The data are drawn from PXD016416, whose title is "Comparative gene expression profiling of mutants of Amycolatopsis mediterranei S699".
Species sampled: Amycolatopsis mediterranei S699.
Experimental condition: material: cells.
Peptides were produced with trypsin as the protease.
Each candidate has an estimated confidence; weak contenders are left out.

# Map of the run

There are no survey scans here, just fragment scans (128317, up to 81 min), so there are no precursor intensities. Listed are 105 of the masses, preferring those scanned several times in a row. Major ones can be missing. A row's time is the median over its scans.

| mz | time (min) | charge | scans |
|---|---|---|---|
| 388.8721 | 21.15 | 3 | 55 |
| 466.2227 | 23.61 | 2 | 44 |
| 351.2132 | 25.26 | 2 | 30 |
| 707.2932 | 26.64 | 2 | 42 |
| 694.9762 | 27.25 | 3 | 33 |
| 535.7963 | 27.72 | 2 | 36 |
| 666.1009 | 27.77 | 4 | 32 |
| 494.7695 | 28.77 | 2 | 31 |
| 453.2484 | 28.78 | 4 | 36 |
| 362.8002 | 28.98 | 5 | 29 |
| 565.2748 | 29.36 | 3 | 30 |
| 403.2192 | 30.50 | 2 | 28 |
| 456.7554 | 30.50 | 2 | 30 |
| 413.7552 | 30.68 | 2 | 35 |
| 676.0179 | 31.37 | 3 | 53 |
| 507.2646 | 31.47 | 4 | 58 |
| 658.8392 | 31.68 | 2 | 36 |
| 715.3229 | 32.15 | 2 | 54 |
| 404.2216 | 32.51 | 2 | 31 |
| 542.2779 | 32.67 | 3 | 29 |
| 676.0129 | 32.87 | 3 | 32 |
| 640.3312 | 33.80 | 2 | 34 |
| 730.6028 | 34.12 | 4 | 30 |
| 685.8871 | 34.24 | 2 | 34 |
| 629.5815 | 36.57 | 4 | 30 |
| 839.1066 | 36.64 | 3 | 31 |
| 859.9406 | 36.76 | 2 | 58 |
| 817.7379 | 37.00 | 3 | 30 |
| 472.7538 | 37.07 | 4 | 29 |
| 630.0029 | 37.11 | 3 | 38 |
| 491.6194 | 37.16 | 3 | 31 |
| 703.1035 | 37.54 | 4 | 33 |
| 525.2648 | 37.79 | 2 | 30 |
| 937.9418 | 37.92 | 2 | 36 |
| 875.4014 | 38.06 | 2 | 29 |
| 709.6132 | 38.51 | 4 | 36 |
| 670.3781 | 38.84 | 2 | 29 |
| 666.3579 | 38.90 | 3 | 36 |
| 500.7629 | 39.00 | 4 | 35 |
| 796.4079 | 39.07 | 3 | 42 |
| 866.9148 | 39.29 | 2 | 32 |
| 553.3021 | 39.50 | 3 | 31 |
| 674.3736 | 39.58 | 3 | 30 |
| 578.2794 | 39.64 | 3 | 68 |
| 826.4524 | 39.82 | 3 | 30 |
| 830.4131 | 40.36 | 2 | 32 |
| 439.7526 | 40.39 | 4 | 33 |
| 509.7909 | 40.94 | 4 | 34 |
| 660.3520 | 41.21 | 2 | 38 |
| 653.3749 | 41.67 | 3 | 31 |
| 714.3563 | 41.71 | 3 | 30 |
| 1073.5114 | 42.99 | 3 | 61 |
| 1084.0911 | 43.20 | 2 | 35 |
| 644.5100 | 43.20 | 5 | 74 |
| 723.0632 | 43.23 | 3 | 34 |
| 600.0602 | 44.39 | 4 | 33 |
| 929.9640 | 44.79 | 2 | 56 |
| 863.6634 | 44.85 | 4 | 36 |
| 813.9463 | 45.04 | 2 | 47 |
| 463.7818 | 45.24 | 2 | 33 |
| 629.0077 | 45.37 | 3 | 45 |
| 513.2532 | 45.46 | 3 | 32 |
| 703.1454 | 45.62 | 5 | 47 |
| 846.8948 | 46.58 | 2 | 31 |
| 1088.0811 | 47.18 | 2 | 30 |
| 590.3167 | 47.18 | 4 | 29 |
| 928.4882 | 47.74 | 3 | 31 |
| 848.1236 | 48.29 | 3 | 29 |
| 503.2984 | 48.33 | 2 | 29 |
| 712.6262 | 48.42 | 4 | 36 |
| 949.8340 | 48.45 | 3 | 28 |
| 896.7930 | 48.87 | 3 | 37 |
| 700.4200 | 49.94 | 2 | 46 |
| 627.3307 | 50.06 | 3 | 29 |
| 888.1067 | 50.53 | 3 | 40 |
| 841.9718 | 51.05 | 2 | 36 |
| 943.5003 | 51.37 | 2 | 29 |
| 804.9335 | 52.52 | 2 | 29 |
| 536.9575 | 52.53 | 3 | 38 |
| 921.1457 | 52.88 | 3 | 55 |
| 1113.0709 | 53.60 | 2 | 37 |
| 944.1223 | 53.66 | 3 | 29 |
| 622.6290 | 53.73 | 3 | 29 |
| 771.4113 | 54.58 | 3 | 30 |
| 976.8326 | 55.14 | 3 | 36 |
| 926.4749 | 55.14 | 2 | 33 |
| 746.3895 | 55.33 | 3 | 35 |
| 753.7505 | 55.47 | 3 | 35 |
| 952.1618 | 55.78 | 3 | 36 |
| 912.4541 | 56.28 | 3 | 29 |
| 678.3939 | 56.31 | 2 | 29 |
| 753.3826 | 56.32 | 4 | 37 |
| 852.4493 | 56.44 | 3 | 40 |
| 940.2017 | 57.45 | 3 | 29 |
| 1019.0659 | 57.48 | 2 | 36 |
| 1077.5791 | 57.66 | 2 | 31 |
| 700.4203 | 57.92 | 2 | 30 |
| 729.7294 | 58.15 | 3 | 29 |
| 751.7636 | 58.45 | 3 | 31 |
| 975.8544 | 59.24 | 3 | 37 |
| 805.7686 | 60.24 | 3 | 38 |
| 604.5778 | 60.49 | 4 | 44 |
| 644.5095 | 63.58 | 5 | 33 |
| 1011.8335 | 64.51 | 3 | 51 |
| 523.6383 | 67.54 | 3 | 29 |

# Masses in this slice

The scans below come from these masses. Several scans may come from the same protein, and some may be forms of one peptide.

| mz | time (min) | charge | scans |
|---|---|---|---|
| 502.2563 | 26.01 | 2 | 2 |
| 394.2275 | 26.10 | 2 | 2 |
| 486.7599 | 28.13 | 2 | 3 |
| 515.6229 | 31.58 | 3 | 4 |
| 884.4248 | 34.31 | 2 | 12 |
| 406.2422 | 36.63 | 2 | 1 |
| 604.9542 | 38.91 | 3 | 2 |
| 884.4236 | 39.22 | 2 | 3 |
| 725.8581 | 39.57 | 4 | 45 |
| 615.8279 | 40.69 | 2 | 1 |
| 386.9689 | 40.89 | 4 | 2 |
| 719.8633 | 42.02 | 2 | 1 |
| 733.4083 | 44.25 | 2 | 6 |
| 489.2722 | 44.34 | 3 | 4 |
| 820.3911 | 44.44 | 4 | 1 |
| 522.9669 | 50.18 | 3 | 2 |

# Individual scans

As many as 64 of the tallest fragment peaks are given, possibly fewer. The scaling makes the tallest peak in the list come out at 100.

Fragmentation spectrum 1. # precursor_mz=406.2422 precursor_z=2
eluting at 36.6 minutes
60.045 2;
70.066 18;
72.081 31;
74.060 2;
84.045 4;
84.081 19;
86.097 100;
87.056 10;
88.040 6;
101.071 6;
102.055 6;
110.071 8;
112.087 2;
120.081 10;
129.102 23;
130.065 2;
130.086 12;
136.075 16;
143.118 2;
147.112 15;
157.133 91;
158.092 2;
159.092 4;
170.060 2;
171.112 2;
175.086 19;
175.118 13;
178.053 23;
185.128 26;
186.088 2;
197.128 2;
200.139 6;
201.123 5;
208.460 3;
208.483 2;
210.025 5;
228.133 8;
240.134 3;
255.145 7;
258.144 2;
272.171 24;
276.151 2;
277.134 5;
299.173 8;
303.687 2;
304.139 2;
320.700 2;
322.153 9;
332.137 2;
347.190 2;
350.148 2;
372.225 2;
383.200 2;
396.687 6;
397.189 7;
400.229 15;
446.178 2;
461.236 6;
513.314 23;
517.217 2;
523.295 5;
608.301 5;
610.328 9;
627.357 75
Matched peaks:
immonium P: 70.066
immonium Q-NH3: 84.045
immonium L/I: 86.097
immonium N: 87.056
immonium Q: 101.071
immonium R-NH3: 112.087
a2: 157.133
y1-NH3: 158.092
y1: 175.118
b2: 185.128
internal-LN-CO: 200.139
internal-LN: 228.133
y2-NH3: 255.145
y2: 272.171
b3: 299.173
y3-NH3: 383.200
y3: 400.229
y4: 513.314
y5-NH3: 610.328
y5: 627.357
Best match: ALNLQPR - very high, 99%
From: FAD-dependent oxidoreductase (RAM_06330, A0A9R0NSE4)

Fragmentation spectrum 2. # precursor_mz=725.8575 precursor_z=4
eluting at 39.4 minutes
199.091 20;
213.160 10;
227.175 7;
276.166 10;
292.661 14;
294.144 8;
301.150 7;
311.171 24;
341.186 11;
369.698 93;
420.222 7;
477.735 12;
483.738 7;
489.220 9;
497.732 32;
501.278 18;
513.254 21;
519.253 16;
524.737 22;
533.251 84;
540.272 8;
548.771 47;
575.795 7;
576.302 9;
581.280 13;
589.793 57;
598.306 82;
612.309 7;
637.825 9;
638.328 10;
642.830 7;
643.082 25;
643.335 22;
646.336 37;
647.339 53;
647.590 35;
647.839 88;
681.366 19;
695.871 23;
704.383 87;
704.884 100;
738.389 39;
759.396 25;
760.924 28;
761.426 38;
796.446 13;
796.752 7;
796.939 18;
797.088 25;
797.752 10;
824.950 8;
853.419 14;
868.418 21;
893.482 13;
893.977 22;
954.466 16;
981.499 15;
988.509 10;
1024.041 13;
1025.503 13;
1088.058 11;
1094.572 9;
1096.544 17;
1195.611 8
Matched peaks: no assignments
Best match: unknown

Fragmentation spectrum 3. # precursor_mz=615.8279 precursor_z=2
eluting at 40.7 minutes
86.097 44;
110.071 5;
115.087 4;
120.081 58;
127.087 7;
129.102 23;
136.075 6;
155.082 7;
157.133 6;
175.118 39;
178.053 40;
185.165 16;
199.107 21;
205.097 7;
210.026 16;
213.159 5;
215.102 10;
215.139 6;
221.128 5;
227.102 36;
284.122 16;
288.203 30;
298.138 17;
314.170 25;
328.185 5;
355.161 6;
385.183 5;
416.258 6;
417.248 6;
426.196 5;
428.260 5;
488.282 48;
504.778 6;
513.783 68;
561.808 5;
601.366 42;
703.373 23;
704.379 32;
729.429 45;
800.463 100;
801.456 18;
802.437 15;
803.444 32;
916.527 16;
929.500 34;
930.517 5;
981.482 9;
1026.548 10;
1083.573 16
Matched peaks:
immonium L/I: 86.097
immonium F: 120.081
internal-GP-CO: 127.087
internal-GP: 155.082
y1: 175.118
internal-PE-CO: 199.107
b2: 205.097
internal-PE: 227.102
internal-GPE: 284.122
y2: 288.203
internal-PEA: 298.138
internal-GPEA: 355.161
y3: 417.248
internal-PEAQ: 426.196
y4: 488.282
y9-H2O 2+: 504.778
y9 2+: 513.783
y5: 601.366
y6: 729.429
y7: 800.463
y8: 929.500
y9: 1026.548
y10: 1083.573
Best match: FGPEAQIAEIR - very high, 99%
From: FAD-dependent oxidoreductase (RAM_06330, A0A9R0NSE4)
Another precursor seems to contribute: VDVLVATDVAAR, 2+, precursor 614.85. Ions: b2 215.102, b3 314.170, y4 416.258, y7 703.373, y8 802.437

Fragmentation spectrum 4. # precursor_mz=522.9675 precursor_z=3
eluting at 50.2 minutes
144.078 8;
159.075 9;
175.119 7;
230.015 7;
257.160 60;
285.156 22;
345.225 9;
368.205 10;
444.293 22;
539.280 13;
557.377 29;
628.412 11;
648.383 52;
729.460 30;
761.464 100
Matched peaks:
a2: 159.075
y1: 175.119
y2-NH3: 257.160
y3: 345.225
y4: 444.293
internal-PVSPSA: 539.280
y5: 557.377
y6: 628.412
y7: 729.460
Best match: GEPVSPSAITALVAVR - high, 90%
From: Phosphomannomutase/phosphoglucomutase (manB, A0A9R0P5H0)

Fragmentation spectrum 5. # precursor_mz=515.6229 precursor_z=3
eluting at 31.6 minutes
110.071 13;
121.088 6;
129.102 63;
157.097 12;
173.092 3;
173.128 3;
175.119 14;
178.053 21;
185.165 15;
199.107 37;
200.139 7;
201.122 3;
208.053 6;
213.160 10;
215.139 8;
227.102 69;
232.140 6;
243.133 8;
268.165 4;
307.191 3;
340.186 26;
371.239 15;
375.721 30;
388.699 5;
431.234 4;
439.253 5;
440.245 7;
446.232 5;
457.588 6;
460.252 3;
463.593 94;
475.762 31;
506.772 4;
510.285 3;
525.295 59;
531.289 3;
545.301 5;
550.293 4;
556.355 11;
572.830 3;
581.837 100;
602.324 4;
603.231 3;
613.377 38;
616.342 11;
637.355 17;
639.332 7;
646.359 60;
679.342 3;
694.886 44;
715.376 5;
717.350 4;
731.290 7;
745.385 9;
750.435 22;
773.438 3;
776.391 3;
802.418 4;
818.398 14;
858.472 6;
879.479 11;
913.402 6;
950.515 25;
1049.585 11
Matched peaks:
immonium H: 110.071
a2: 129.102
b2: 157.097
y1: 175.119
internal-IV-CO: 185.165
internal-PE-CO: 199.107
internal-IV: 213.160
internal-EI-CO: 215.139
internal-PE: 227.102
internal-EI: 243.133
y6 2+: 307.191
internal-PEI: 340.186
y3: 371.239
y7 2+: 375.721
y8-H2O 2+: 431.234
internal-VPEI: 439.253
y8 2+: 440.245
y13 3+: 463.593
y9 2+: 475.762
y10 2+: 525.295
y5: 556.355
y11-H2O 2+: 572.830
y11 2+: 581.837
y6: 613.377
y12-H2O 2+: 637.355
internal-PEIVAE: 639.332
y12 2+: 646.359
y13 2+: 694.886
y7: 750.435
y8: 879.479
y9: 950.515
y10: 1049.585
Best match: GVPEIVAEHGGKPVR - very high, 99%
From: Phosphomannomutase/phosphoglucomutase (manB, A0A9R0P5H0)

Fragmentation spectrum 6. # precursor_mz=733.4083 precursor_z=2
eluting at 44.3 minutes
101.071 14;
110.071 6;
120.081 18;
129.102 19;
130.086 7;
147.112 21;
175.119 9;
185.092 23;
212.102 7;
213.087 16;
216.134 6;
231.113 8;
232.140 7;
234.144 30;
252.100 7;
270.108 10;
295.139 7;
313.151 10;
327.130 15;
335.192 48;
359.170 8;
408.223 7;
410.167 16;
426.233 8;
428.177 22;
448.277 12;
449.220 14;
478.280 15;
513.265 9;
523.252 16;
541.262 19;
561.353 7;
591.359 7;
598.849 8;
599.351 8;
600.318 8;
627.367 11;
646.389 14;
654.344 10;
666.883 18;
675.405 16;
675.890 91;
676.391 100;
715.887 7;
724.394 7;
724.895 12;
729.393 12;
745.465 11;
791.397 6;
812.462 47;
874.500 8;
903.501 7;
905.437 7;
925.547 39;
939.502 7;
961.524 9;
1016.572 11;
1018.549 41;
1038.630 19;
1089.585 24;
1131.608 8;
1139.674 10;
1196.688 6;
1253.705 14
Matched peaks:
immonium H: 110.071
y1-H2O: 129.102
y1-NH3: 130.086
y1: 147.112
a2: 185.092
internal-PGG: 212.102
b2: 213.087
y2-H2O: 216.134
y2: 234.144
b3-H2O: 252.100
b3: 270.108
internal-PGGT: 313.151
b4: 327.130
y3: 335.192
b5-H2O: 410.167
internal-PGGTI: 426.233
b5: 428.177
y4: 448.277
internal-IIHN: 478.280
a6: 513.265
b6-H2O: 523.252
b6: 541.262
y5: 561.353
y11 2+: 598.849
y11 2+ isotope: 599.351
y12 2+: 627.367
b7: 654.344
y13-H2O 2+: 666.883
y6: 675.405
y13 2+: 675.890
y13 2+ isotope: 676.391
p-H2O 2+: 724.394
p-NH3 2+: 724.895
b8: 791.397
y7: 812.462
b9: 905.437
y8: 925.547
y9: 1038.630
b11: 1131.608
y10: 1139.674
y11: 1196.688
y12: 1253.705
Best match: DPGGTIIHNLITSK - high, 90%
From: Phosphomannomutase/phosphoglucomutase (manB, A0A9R0P5H0)
Another precursor seems to contribute: FTQAGSEVSTLLGR, 2+, precursor 733.39. Ions: y1 175.119, y2 232.140, y6 646.389, y8 874.500, y9 961.524, y10 1018.549, y11 1089.585

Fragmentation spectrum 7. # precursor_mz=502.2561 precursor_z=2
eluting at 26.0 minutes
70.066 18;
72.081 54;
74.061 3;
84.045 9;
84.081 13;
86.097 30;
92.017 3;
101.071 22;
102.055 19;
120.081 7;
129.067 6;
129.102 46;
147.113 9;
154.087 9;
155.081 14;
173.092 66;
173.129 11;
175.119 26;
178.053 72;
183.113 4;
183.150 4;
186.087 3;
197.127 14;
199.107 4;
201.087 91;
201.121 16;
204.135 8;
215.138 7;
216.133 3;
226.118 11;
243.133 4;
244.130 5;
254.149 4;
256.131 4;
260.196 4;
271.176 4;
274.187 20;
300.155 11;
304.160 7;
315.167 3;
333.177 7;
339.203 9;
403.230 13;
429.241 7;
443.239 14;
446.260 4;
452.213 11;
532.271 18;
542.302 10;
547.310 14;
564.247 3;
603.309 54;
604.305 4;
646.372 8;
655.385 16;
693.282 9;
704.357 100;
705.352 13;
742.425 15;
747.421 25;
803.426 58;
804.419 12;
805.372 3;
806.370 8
Matched peaks:
immonium V: 72.081
immonium T: 74.061
immonium E-H2O: 84.045
immonium E: 102.055
a2: 173.092
y1: 175.119
b2: 201.087
y2: 274.187
b3: 300.155
y3: 403.230
y4: 532.271
y5: 603.309
y6: 704.357
y7: 803.426
Best match: AEVTAEEVR - very high, 99%
From: FAD-dependent oxidoreductase (RAM_06330, A0A9R0NSE4)
Another precursor seems to contribute: AGQTVTIEGK, 2+, precursor 502.27. Ions: b2 129.067, y1 147.113, y2 204.135, y3 333.177, y4 446.260, y5 547.310, y7 747.421

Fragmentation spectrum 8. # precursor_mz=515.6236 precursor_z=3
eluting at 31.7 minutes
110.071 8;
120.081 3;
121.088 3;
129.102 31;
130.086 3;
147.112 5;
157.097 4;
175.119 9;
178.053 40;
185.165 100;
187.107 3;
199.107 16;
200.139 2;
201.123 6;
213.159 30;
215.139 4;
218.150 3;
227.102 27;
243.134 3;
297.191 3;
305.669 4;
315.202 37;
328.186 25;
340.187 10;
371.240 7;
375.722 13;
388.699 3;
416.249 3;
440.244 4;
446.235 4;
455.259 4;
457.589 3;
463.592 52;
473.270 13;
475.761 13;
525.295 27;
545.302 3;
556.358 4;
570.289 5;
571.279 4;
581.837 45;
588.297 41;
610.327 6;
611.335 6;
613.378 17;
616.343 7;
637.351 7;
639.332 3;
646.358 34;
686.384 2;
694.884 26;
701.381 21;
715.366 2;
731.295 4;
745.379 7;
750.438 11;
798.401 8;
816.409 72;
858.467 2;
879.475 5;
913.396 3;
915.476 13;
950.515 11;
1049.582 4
Same precursor as scan 5 and at about the same time. Recurring here: that scan's y9, y9 2+, y10, y10 2+, y11 2+, y12 2+, y13 2+ and y13 3+.
Matched peaks:
immonium H: 110.071
a2: 129.102
b2: 157.097
y1: 175.119
internal-PEI: 340.187
y3: 371.240
y7 2+: 375.722
y8 2+: 440.244
y13 3+: 463.592
y9 2+: 475.761
y10 2+: 525.295
y5: 556.358
y11 2+: 581.837
y6: 613.378
y12-H2O 2+: 637.351
internal-PEIVAE: 639.332
y12 2+: 646.358
y13 2+: 694.884
y7: 750.438
y8: 879.475
y9: 950.515
y10: 1049.582
Best match: GVPEIVAEHGGKPVR - very high, 99%
From: Phosphomannomutase/phosphoglucomutase (manB, A0A9R0P5H0)

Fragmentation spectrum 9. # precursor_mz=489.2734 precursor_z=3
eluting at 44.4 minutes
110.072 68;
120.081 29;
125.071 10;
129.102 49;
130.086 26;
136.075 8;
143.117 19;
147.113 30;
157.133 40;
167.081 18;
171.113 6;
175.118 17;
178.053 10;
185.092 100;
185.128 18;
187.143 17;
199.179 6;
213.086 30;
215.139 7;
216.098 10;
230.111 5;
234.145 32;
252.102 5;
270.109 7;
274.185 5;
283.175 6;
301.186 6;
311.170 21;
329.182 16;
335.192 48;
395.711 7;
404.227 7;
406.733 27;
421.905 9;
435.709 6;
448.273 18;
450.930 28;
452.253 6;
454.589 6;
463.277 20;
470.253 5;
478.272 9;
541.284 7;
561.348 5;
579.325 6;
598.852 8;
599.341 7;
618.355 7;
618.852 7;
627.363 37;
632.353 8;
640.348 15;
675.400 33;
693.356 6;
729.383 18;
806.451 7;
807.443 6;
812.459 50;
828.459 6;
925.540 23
The same neutral mass as scan 6, at another charge and at about the same time. Shared peaks include scan 6's y2, y3, y4, y6, y7, y8, y11 2+ and y12 2+.
Matched peaks:
immonium H: 110.072
y1-H2O: 129.102
y1-NH3: 130.086
y1: 147.113
a2: 185.092
internal-TI-CO: 187.143
b2: 213.086
internal-TI: 215.139
internal-GGT: 216.098
y2: 234.145
b3-H2O: 252.102
b3: 270.109
internal-GGTI: 329.182
y3: 335.192
y7 2+: 406.733
y4: 448.273
y13 3+: 450.930
y8 2+: 463.277
y11 2+: 598.852
y12-H2O 2+: 618.355
y12-NH3 2+: 618.852
y12 2+: 627.363
y6: 675.400
y7: 812.459
y8: 925.540
Best match: DPGGTIIHNLITSK - very high, 99%
From: Phosphomannomutase/phosphoglucomutase (manB, A0A9R0P5H0)

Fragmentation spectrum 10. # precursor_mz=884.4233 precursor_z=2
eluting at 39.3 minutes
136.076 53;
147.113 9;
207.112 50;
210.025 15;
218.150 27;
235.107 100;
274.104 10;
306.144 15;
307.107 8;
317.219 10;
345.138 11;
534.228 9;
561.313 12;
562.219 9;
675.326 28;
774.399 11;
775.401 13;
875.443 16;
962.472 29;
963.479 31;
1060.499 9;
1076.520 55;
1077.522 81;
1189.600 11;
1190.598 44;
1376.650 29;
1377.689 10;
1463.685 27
Matched peaks:
immonium Y: 136.076
y1: 147.113
a2: 207.112
y2: 218.150
b2: 235.107
internal-SGE: 274.104
b3: 306.144
y3: 317.219
internal-ASGE: 345.138
y6: 675.326
y7: 774.399
y8: 875.443
y9: 962.472
y9 isotope: 963.479
y10: 1076.520
y11: 1189.600
Best match: YAASGEINSTVDDQVAK - very high, 99%
From: Phosphomannomutase/phosphoglucomutase (manB, A0A9R0P5H0)

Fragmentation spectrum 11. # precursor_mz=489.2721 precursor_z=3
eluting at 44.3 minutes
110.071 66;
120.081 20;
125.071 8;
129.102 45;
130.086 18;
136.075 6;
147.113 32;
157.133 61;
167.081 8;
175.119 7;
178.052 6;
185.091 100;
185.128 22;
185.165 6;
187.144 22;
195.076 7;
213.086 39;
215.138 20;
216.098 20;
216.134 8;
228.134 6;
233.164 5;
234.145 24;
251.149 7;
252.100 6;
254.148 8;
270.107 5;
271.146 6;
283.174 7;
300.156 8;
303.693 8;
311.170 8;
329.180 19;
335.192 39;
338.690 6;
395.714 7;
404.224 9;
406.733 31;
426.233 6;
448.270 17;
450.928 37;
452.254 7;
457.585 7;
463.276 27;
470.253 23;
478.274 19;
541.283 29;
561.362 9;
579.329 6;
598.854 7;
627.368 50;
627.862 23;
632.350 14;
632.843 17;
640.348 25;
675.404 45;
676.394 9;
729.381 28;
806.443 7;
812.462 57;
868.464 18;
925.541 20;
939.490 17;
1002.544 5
The same precursor as scan 9 and at about the same time. Shared peaks include that scan's y6, y7, y7 2+, y8, y8 2+, y11 2+, y12 2+ and y13 3+.
Matched peaks:
immonium H: 110.071
y1-H2O: 129.102
y1-NH3: 130.086
y1: 147.113
a2: 185.091
internal-TI-CO: 187.144
b2-H2O: 195.076
b2: 213.086
internal-TI: 215.138
internal-GGT: 216.098
y2-H2O: 216.134
internal-NL: 228.134
y2: 234.145
internal-IH: 251.149
b3-H2O: 252.100
b3: 270.107
internal-GGTI: 329.180
y3: 335.192
y7 2+: 406.733
internal-PGGTI: 426.233
y4: 448.270
y13 3+: 450.928
y8 2+: 463.276
internal-IIHN: 478.274
y5: 561.362
y11 2+: 598.854
y12 2+: 627.368
y6: 675.404
y7: 812.462
y8: 925.541
Best match: DPGGTIIHNLITSK - very high, 99%
From: Phosphomannomutase/phosphoglucomutase (manB, A0A9R0P5H0)

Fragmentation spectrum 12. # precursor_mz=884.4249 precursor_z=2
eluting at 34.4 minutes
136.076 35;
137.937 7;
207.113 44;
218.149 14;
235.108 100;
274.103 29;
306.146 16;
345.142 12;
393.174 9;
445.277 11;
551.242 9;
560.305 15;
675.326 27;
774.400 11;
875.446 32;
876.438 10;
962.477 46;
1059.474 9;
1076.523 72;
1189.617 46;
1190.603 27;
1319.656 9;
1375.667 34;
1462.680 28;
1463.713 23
Same precursor as scan 10, but 5 min earlier. Shared peaks include scan 10's b3, y2, y6, y7, y8, y9, y10 and y11.
Matched peaks:
immonium Y: 136.076
a2: 207.113
y2: 218.149
b2: 235.108
internal-SGE: 274.103
b3: 306.146
internal-ASGE: 345.142
b4: 393.174
y4: 445.277
y5: 560.305
y6: 675.326
y7: 774.400
y8: 875.446
y9: 962.477
y10: 1076.523
y11: 1189.617
y13: 1375.667
Best match: YAASGEINSTVDDQVAK - very high, 99%
From: Phosphomannomutase/phosphoglucomutase (manB, A0A9R0P5H0)

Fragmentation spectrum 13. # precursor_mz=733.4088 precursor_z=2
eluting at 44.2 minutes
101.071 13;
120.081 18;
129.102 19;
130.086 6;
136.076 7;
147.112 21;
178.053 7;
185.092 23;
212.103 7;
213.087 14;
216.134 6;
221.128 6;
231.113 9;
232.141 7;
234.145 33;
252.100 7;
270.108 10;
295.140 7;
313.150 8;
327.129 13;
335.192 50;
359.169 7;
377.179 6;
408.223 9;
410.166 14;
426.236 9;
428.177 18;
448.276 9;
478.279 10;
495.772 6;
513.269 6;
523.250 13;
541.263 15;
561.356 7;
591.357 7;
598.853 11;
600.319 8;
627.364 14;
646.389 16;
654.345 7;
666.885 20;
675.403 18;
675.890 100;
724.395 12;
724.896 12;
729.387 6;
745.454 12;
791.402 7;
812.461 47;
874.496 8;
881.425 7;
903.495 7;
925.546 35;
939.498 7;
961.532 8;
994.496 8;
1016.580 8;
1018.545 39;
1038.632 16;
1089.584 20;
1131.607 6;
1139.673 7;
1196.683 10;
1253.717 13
Same precursor as scan 6 and at about the same time. Recurring here: scan 6's y7, y8, y9, y10, y11 2+, y12, y12 2+ and y13 2+.
Matched peaks:
y1-H2O: 129.102
y1-NH3: 130.086
y1: 147.112
a2: 185.092
internal-PGG: 212.103
b2: 213.087
y2-H2O: 216.134
y2: 234.145
b3-H2O: 252.100
b3: 270.108
internal-PGGT: 313.150
b4: 327.129
y3: 335.192
b5-H2O: 410.166
internal-PGGTI: 426.236
b5: 428.177
y4: 448.276
internal-IIHN: 478.279
a6: 513.269
b6-H2O: 523.250
b6: 541.263
y5: 561.356
y11 2+: 598.853
y12 2+: 627.364
b7: 654.345
y13-H2O 2+: 666.885
y6: 675.403
y13 2+: 675.890
p-H2O 2+: 724.395
p-NH3 2+: 724.896
b8: 791.402
y7: 812.461
y8: 925.546
y9: 1038.632
b11: 1131.607
y10: 1139.673
y12: 1253.717
Best match: DPGGTIIHNLITSK - high, 90%
From: Phosphomannomutase/phosphoglucomutase (manB, A0A9R0P5H0)
Another precursor seems to contribute: FTQAGSEVSTLLGR, 2+, precursor 733.39. Ions: y2 232.141, b3 377.179, y6 646.389, y7 745.454, y8 874.496, y9 961.532, y10 1018.545, y11 1089.584

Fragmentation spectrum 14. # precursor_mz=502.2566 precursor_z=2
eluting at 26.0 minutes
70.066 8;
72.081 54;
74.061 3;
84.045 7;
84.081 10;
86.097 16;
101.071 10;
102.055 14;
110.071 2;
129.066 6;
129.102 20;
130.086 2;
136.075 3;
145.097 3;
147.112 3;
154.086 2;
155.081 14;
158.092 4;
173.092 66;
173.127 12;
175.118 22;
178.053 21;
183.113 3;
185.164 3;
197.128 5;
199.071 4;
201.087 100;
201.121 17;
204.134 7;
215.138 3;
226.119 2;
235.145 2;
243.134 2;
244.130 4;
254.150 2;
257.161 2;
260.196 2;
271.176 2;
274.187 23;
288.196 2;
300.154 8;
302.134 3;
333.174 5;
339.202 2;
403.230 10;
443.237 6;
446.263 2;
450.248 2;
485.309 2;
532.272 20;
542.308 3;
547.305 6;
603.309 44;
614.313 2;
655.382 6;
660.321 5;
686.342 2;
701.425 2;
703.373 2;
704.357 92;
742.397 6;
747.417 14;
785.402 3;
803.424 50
Same precursor as scan 7 and at about the same time. The peaks in common include scan 7's b3, y1, y2, y3, y4, y5, y6 and y7.
Matched peaks:
immonium V: 72.081
immonium T: 74.061
immonium E-H2O: 84.045
immonium E: 102.055
y1-NH3: 158.092
a2: 173.092
y1: 175.118
b2: 201.087
y2-NH3: 257.161
y2: 274.187
b3: 300.154
internal-TAE: 302.134
y3: 403.230
y4: 532.272
y5: 603.309
y6-H2O: 686.342
y6: 704.357
y7: 803.424
Best match: AEVTAEEVR - very high, 99%
From: FAD-dependent oxidoreductase (RAM_06330, A0A9R0NSE4)

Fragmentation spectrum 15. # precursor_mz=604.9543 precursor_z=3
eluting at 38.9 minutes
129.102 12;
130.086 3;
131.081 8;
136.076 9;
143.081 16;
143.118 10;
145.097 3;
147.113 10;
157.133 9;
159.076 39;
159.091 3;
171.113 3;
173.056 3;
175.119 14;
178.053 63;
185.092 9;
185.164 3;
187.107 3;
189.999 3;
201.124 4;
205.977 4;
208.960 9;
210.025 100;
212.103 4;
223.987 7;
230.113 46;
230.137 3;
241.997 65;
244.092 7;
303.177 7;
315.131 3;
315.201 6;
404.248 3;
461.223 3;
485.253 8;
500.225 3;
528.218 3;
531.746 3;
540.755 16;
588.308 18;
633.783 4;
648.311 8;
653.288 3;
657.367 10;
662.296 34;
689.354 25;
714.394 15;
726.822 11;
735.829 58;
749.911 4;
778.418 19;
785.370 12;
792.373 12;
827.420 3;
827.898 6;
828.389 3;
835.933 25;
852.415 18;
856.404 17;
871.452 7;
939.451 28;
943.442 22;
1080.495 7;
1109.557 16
Matched peaks:
a2: 131.081
immonium Y: 136.076
b2: 159.076
y1: 175.119
b3-H2O: 212.103
b3: 230.113
internal-GGE: 244.092
y3: 485.253
y8-H2O 2+: 531.746
y8 2+: 540.755
y10 2+: 633.783
y4: 648.311
y11-H2O 2+: 653.288
y11 2+: 662.296
y12-H2O 2+: 726.822
y12 2+: 735.829
y5: 785.370
y13 2+: 792.373
y14 2+: 827.898
y6: 856.404
y7: 943.442
y8: 1080.495
Best match: TGAIFGGEHSAHYYFR - very high, 99%
From: Phosphomannomutase/phosphoglucomutase (manB, A0A9R0P5H0)

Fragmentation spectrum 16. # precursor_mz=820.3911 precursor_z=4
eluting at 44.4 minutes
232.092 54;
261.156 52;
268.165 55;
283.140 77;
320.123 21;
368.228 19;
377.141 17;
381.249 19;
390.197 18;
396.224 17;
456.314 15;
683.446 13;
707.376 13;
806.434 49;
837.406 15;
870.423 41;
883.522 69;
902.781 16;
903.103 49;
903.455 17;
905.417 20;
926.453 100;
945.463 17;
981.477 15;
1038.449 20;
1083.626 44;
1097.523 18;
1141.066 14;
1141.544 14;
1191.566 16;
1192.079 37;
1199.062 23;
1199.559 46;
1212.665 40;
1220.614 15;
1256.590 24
Matched peaks: no assignments
Best match: no confident match

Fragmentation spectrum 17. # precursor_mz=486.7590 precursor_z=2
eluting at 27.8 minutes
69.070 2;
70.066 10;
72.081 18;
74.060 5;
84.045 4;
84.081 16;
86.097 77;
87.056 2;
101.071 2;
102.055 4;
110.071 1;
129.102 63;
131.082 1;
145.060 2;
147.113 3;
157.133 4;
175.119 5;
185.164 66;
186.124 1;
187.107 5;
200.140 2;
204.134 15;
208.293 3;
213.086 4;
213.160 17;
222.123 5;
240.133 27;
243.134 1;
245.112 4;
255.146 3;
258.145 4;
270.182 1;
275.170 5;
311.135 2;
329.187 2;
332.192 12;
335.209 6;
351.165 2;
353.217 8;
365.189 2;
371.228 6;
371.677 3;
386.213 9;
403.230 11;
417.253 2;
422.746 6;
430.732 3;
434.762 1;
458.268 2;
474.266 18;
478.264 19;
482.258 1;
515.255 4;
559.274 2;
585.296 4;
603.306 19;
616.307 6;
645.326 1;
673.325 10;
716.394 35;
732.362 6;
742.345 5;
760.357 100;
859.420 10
Matched peaks:
immonium P: 70.066
immonium V: 72.081
immonium T: 74.060
immonium E-H2O: 84.045
immonium L/I: 86.097
immonium E: 102.055
internal-SG: 145.060
y1: 175.119
a2: 185.164
internal-VS: 187.107
b2: 213.160
y2-NH3: 255.146
y3: 329.187
y8-H2O 2+: 371.677
y4: 386.213
y5: 515.255
y6: 616.307
y7: 673.325
y8-H2O: 742.345
y8: 760.357
y9: 859.420
Best match: IVSGTEGGPR - very high, 99%
From: DUF3224 domain-containing protein (RAM_05735, A0A9R0U6I3)

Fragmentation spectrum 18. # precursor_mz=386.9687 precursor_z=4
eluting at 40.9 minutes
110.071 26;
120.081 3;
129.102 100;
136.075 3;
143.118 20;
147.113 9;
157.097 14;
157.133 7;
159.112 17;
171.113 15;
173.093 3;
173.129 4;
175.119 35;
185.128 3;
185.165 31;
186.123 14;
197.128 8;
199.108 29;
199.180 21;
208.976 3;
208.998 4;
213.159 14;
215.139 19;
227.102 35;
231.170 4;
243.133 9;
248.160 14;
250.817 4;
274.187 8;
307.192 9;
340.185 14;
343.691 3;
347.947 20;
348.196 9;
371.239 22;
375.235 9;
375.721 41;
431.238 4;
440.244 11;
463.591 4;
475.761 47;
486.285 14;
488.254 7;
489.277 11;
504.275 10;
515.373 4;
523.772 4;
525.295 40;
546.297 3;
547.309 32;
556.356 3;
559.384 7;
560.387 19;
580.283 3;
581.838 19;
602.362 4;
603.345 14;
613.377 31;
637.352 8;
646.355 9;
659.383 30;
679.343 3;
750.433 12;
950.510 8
The same neutral mass as scan 5, at another charge, but 9 min later. Recurring here: that scan's y7 2+, y8 2+, y9, y9 2+, y10 2+, y11 2+, y12 2+ and y13 3+.
Matched peaks:
immonium H: 110.071
a2: 129.102
internal-VA-CO: 143.118
b2: 157.097
internal-VA: 171.113
y1: 175.119
internal-IV-CO: 185.165
y3 2+: 186.123
internal-VP: 197.128
internal-PE-CO: 199.108
internal-IV: 213.159
internal-EI-CO: 215.139
internal-PE: 227.102
internal-EI: 243.133
y7 3+: 250.817
y2: 274.187
y6 2+: 307.192
internal-PEI: 340.185
y13 4+: 347.947
y13 4+ isotope: 348.196
y3: 371.239
y7 2+: 375.721
y12 3+: 431.238
y8 2+: 440.244
y13 3+: 463.591
y9 2+: 475.761
y10 2+: 525.295
y5: 556.356
y11 2+: 581.838
y6: 613.377
y12-H2O 2+: 637.352
y12 2+: 646.355
y7: 750.433
y9: 950.510
Best match: GVPEIVAEHGGKPVR - very high, 99%
From: Phosphomannomutase/phosphoglucomutase (manB, A0A9R0P5H0)

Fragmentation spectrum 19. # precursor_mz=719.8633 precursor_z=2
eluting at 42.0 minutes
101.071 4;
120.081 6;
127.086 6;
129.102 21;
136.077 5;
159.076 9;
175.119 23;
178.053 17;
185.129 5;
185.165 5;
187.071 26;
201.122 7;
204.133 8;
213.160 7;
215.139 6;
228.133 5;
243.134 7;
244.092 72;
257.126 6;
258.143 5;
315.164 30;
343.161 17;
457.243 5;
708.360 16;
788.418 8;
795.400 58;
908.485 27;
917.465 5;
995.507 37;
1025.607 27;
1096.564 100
Matched peaks:
immonium Q: 101.071
immonium Y: 136.077
a2: 159.076
y1: 175.119
b2: 187.071
internal-VT: 201.122
internal-EL-CO: 215.139
internal-AGV: 228.133
internal-EL: 243.134
b3: 244.092
internal-GVT: 258.143
a4: 315.164
b4: 343.161
y5: 708.360
y6: 795.400
y7: 908.485
y8: 995.507
y9: 1096.564
Best match: DAGVTSLSYELQR - very high, 99%
From: Octanoyltransferase (lipB, A0A9R0U7N2)

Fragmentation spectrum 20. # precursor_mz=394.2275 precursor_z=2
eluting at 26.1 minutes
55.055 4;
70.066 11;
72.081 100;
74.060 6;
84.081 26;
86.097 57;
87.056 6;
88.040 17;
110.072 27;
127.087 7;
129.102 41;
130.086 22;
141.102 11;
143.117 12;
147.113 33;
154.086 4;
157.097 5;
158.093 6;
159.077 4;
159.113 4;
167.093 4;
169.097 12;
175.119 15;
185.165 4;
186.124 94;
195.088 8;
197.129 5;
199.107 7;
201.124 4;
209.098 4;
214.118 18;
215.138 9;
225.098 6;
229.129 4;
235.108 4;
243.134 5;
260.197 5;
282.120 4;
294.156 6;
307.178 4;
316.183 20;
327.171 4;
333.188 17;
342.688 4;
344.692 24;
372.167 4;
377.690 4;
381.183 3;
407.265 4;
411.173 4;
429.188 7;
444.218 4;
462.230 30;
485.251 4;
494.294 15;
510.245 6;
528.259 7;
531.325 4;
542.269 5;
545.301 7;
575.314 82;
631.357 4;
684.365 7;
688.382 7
Matched peaks:
immonium V: 72.081
immonium K-NH3: 84.081
immonium L/I: 86.097
immonium H: 110.072
a2: 129.102
y1-NH3: 130.086
y1: 147.113
b2: 157.097
internal-GH-CO: 167.093
internal-GH: 195.088
internal-HS: 225.098
internal-SF: 235.108
y2: 260.197
internal-GHS: 282.120
b3: 294.156
y5-H2O 2+: 307.178
y5 2+: 316.183
y6 2+: 344.692
internal-HSF: 372.167
b4: 381.183
y3: 407.265
internal-GHSF: 429.188
internal-HSFI: 485.251
y4: 494.294
b5-H2O: 510.245
b5: 528.259
y5: 631.357
y6: 688.382
Best match: VGHSFIK - very high, 99%
From: Phosphomannomutase/phosphoglucomutase (manB, A0A9R0P5H0)

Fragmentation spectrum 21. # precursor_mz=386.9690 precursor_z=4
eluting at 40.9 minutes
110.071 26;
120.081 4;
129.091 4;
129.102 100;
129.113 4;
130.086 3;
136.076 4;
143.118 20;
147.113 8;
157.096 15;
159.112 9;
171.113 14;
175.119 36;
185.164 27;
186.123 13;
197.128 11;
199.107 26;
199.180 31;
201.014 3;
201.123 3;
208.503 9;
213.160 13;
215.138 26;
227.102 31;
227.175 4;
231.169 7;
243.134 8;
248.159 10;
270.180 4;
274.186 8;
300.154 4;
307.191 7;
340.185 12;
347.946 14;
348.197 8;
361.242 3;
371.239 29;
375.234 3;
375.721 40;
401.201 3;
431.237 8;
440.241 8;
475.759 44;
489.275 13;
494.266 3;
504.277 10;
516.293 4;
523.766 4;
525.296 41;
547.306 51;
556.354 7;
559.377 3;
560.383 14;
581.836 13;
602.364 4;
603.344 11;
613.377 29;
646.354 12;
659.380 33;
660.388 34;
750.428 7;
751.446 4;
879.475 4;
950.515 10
Same neutral mass as scan 5, at another charge, but 9 min later. Recurring here: that scan's y7 2+, y8, y8 2+, y9, y9 2+, y10 2+, y11 2+ and y12 2+.
Matched peaks:
immonium H: 110.071
a2: 129.102
immonium R: 129.113
internal-VA-CO: 143.118
b2: 157.096
internal-VA: 171.113
y1: 175.119
internal-IV-CO: 185.164
y3 2+: 186.123
internal-VP: 197.128
internal-PE-CO: 199.107
internal-IV: 213.160
internal-EI-CO: 215.138
internal-PE: 227.102
internal-EI: 243.134
y2: 274.186
internal-VAE: 300.154
y6 2+: 307.191
internal-PEI: 340.185
y13 4+: 347.946
y13 4+ isotope: 348.197
y3: 371.239
y7 2+: 375.721
y12 3+: 431.237
y8 2+: 440.241
y9 2+: 475.759
y10-H2O 2+: 516.293
b11 2+: 523.766
y10 2+: 525.296
y5: 556.354
y11 2+: 581.836
y6: 613.377
y12 2+: 646.354
y7: 750.428
y8: 879.475
y9: 950.515
Best match: GVPEIVAEHGGKPVR - very high, 99%
From: Phosphomannomutase/phosphoglucomutase (manB, A0A9R0P5H0)

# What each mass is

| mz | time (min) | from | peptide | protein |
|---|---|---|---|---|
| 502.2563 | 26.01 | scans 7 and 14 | AEVTAEEVR | FAD-dependent oxidoreductase (A0A9R0NSE4) |
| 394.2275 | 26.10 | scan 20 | VGHSFIK | manB |
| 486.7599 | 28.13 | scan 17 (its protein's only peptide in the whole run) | IVSGTEGGPR | DUF3224 domain-containing protein (A0A9R0U6I3) (rests on one peptide) |
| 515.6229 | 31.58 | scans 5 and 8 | GVPEIVAEHGGKPVR | manB |
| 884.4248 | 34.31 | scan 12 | YAASGEINSTVDDQVAK | manB |
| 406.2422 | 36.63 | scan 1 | ALNLQPR | FAD-dependent oxidoreductase (A0A9R0NSE4) |
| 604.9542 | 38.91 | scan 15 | TGAIFGGEHSAHYYFR | manB |
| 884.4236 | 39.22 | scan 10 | YAASGEINSTVDDQVAK | manB |
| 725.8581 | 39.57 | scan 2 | unknown | - |
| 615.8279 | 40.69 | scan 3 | FGPEAQIAEIR | FAD-dependent oxidoreductase (A0A9R0NSE4) |
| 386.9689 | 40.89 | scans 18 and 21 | GVPEIVAEHGGKPVR | manB |
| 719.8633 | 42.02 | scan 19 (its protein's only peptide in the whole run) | DAGVTSLSYELQR | lipB (rests on one peptide) |
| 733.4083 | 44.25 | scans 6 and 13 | DPGGTIIHNLITSK | manB |
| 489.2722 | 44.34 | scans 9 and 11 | DPGGTIIHNLITSK | manB |
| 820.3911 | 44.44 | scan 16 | unknown | - |
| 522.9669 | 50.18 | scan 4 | GEPVSPSAITALVAVR | manB |

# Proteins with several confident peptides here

- Scans 1, 3, 7 and 14: 3 peptides of FAD-dependent oxidoreductase (RAM_06330, A0A9R0NSE4). These scans cover residues 46-52, 237-245 and 252-262 of its 472 residues.
- Scans 4, 5, 6, 8, 9, 10, 11, 12, 13, 15, 18, 20 and 21: 6 peptides of Phosphomannomutase/phosphoglucomutase (manB, A0A9R0P5H0). These scans cover residues 253-268, 273-301, 304-310, 316-331 and 367-383 of its 451 residues.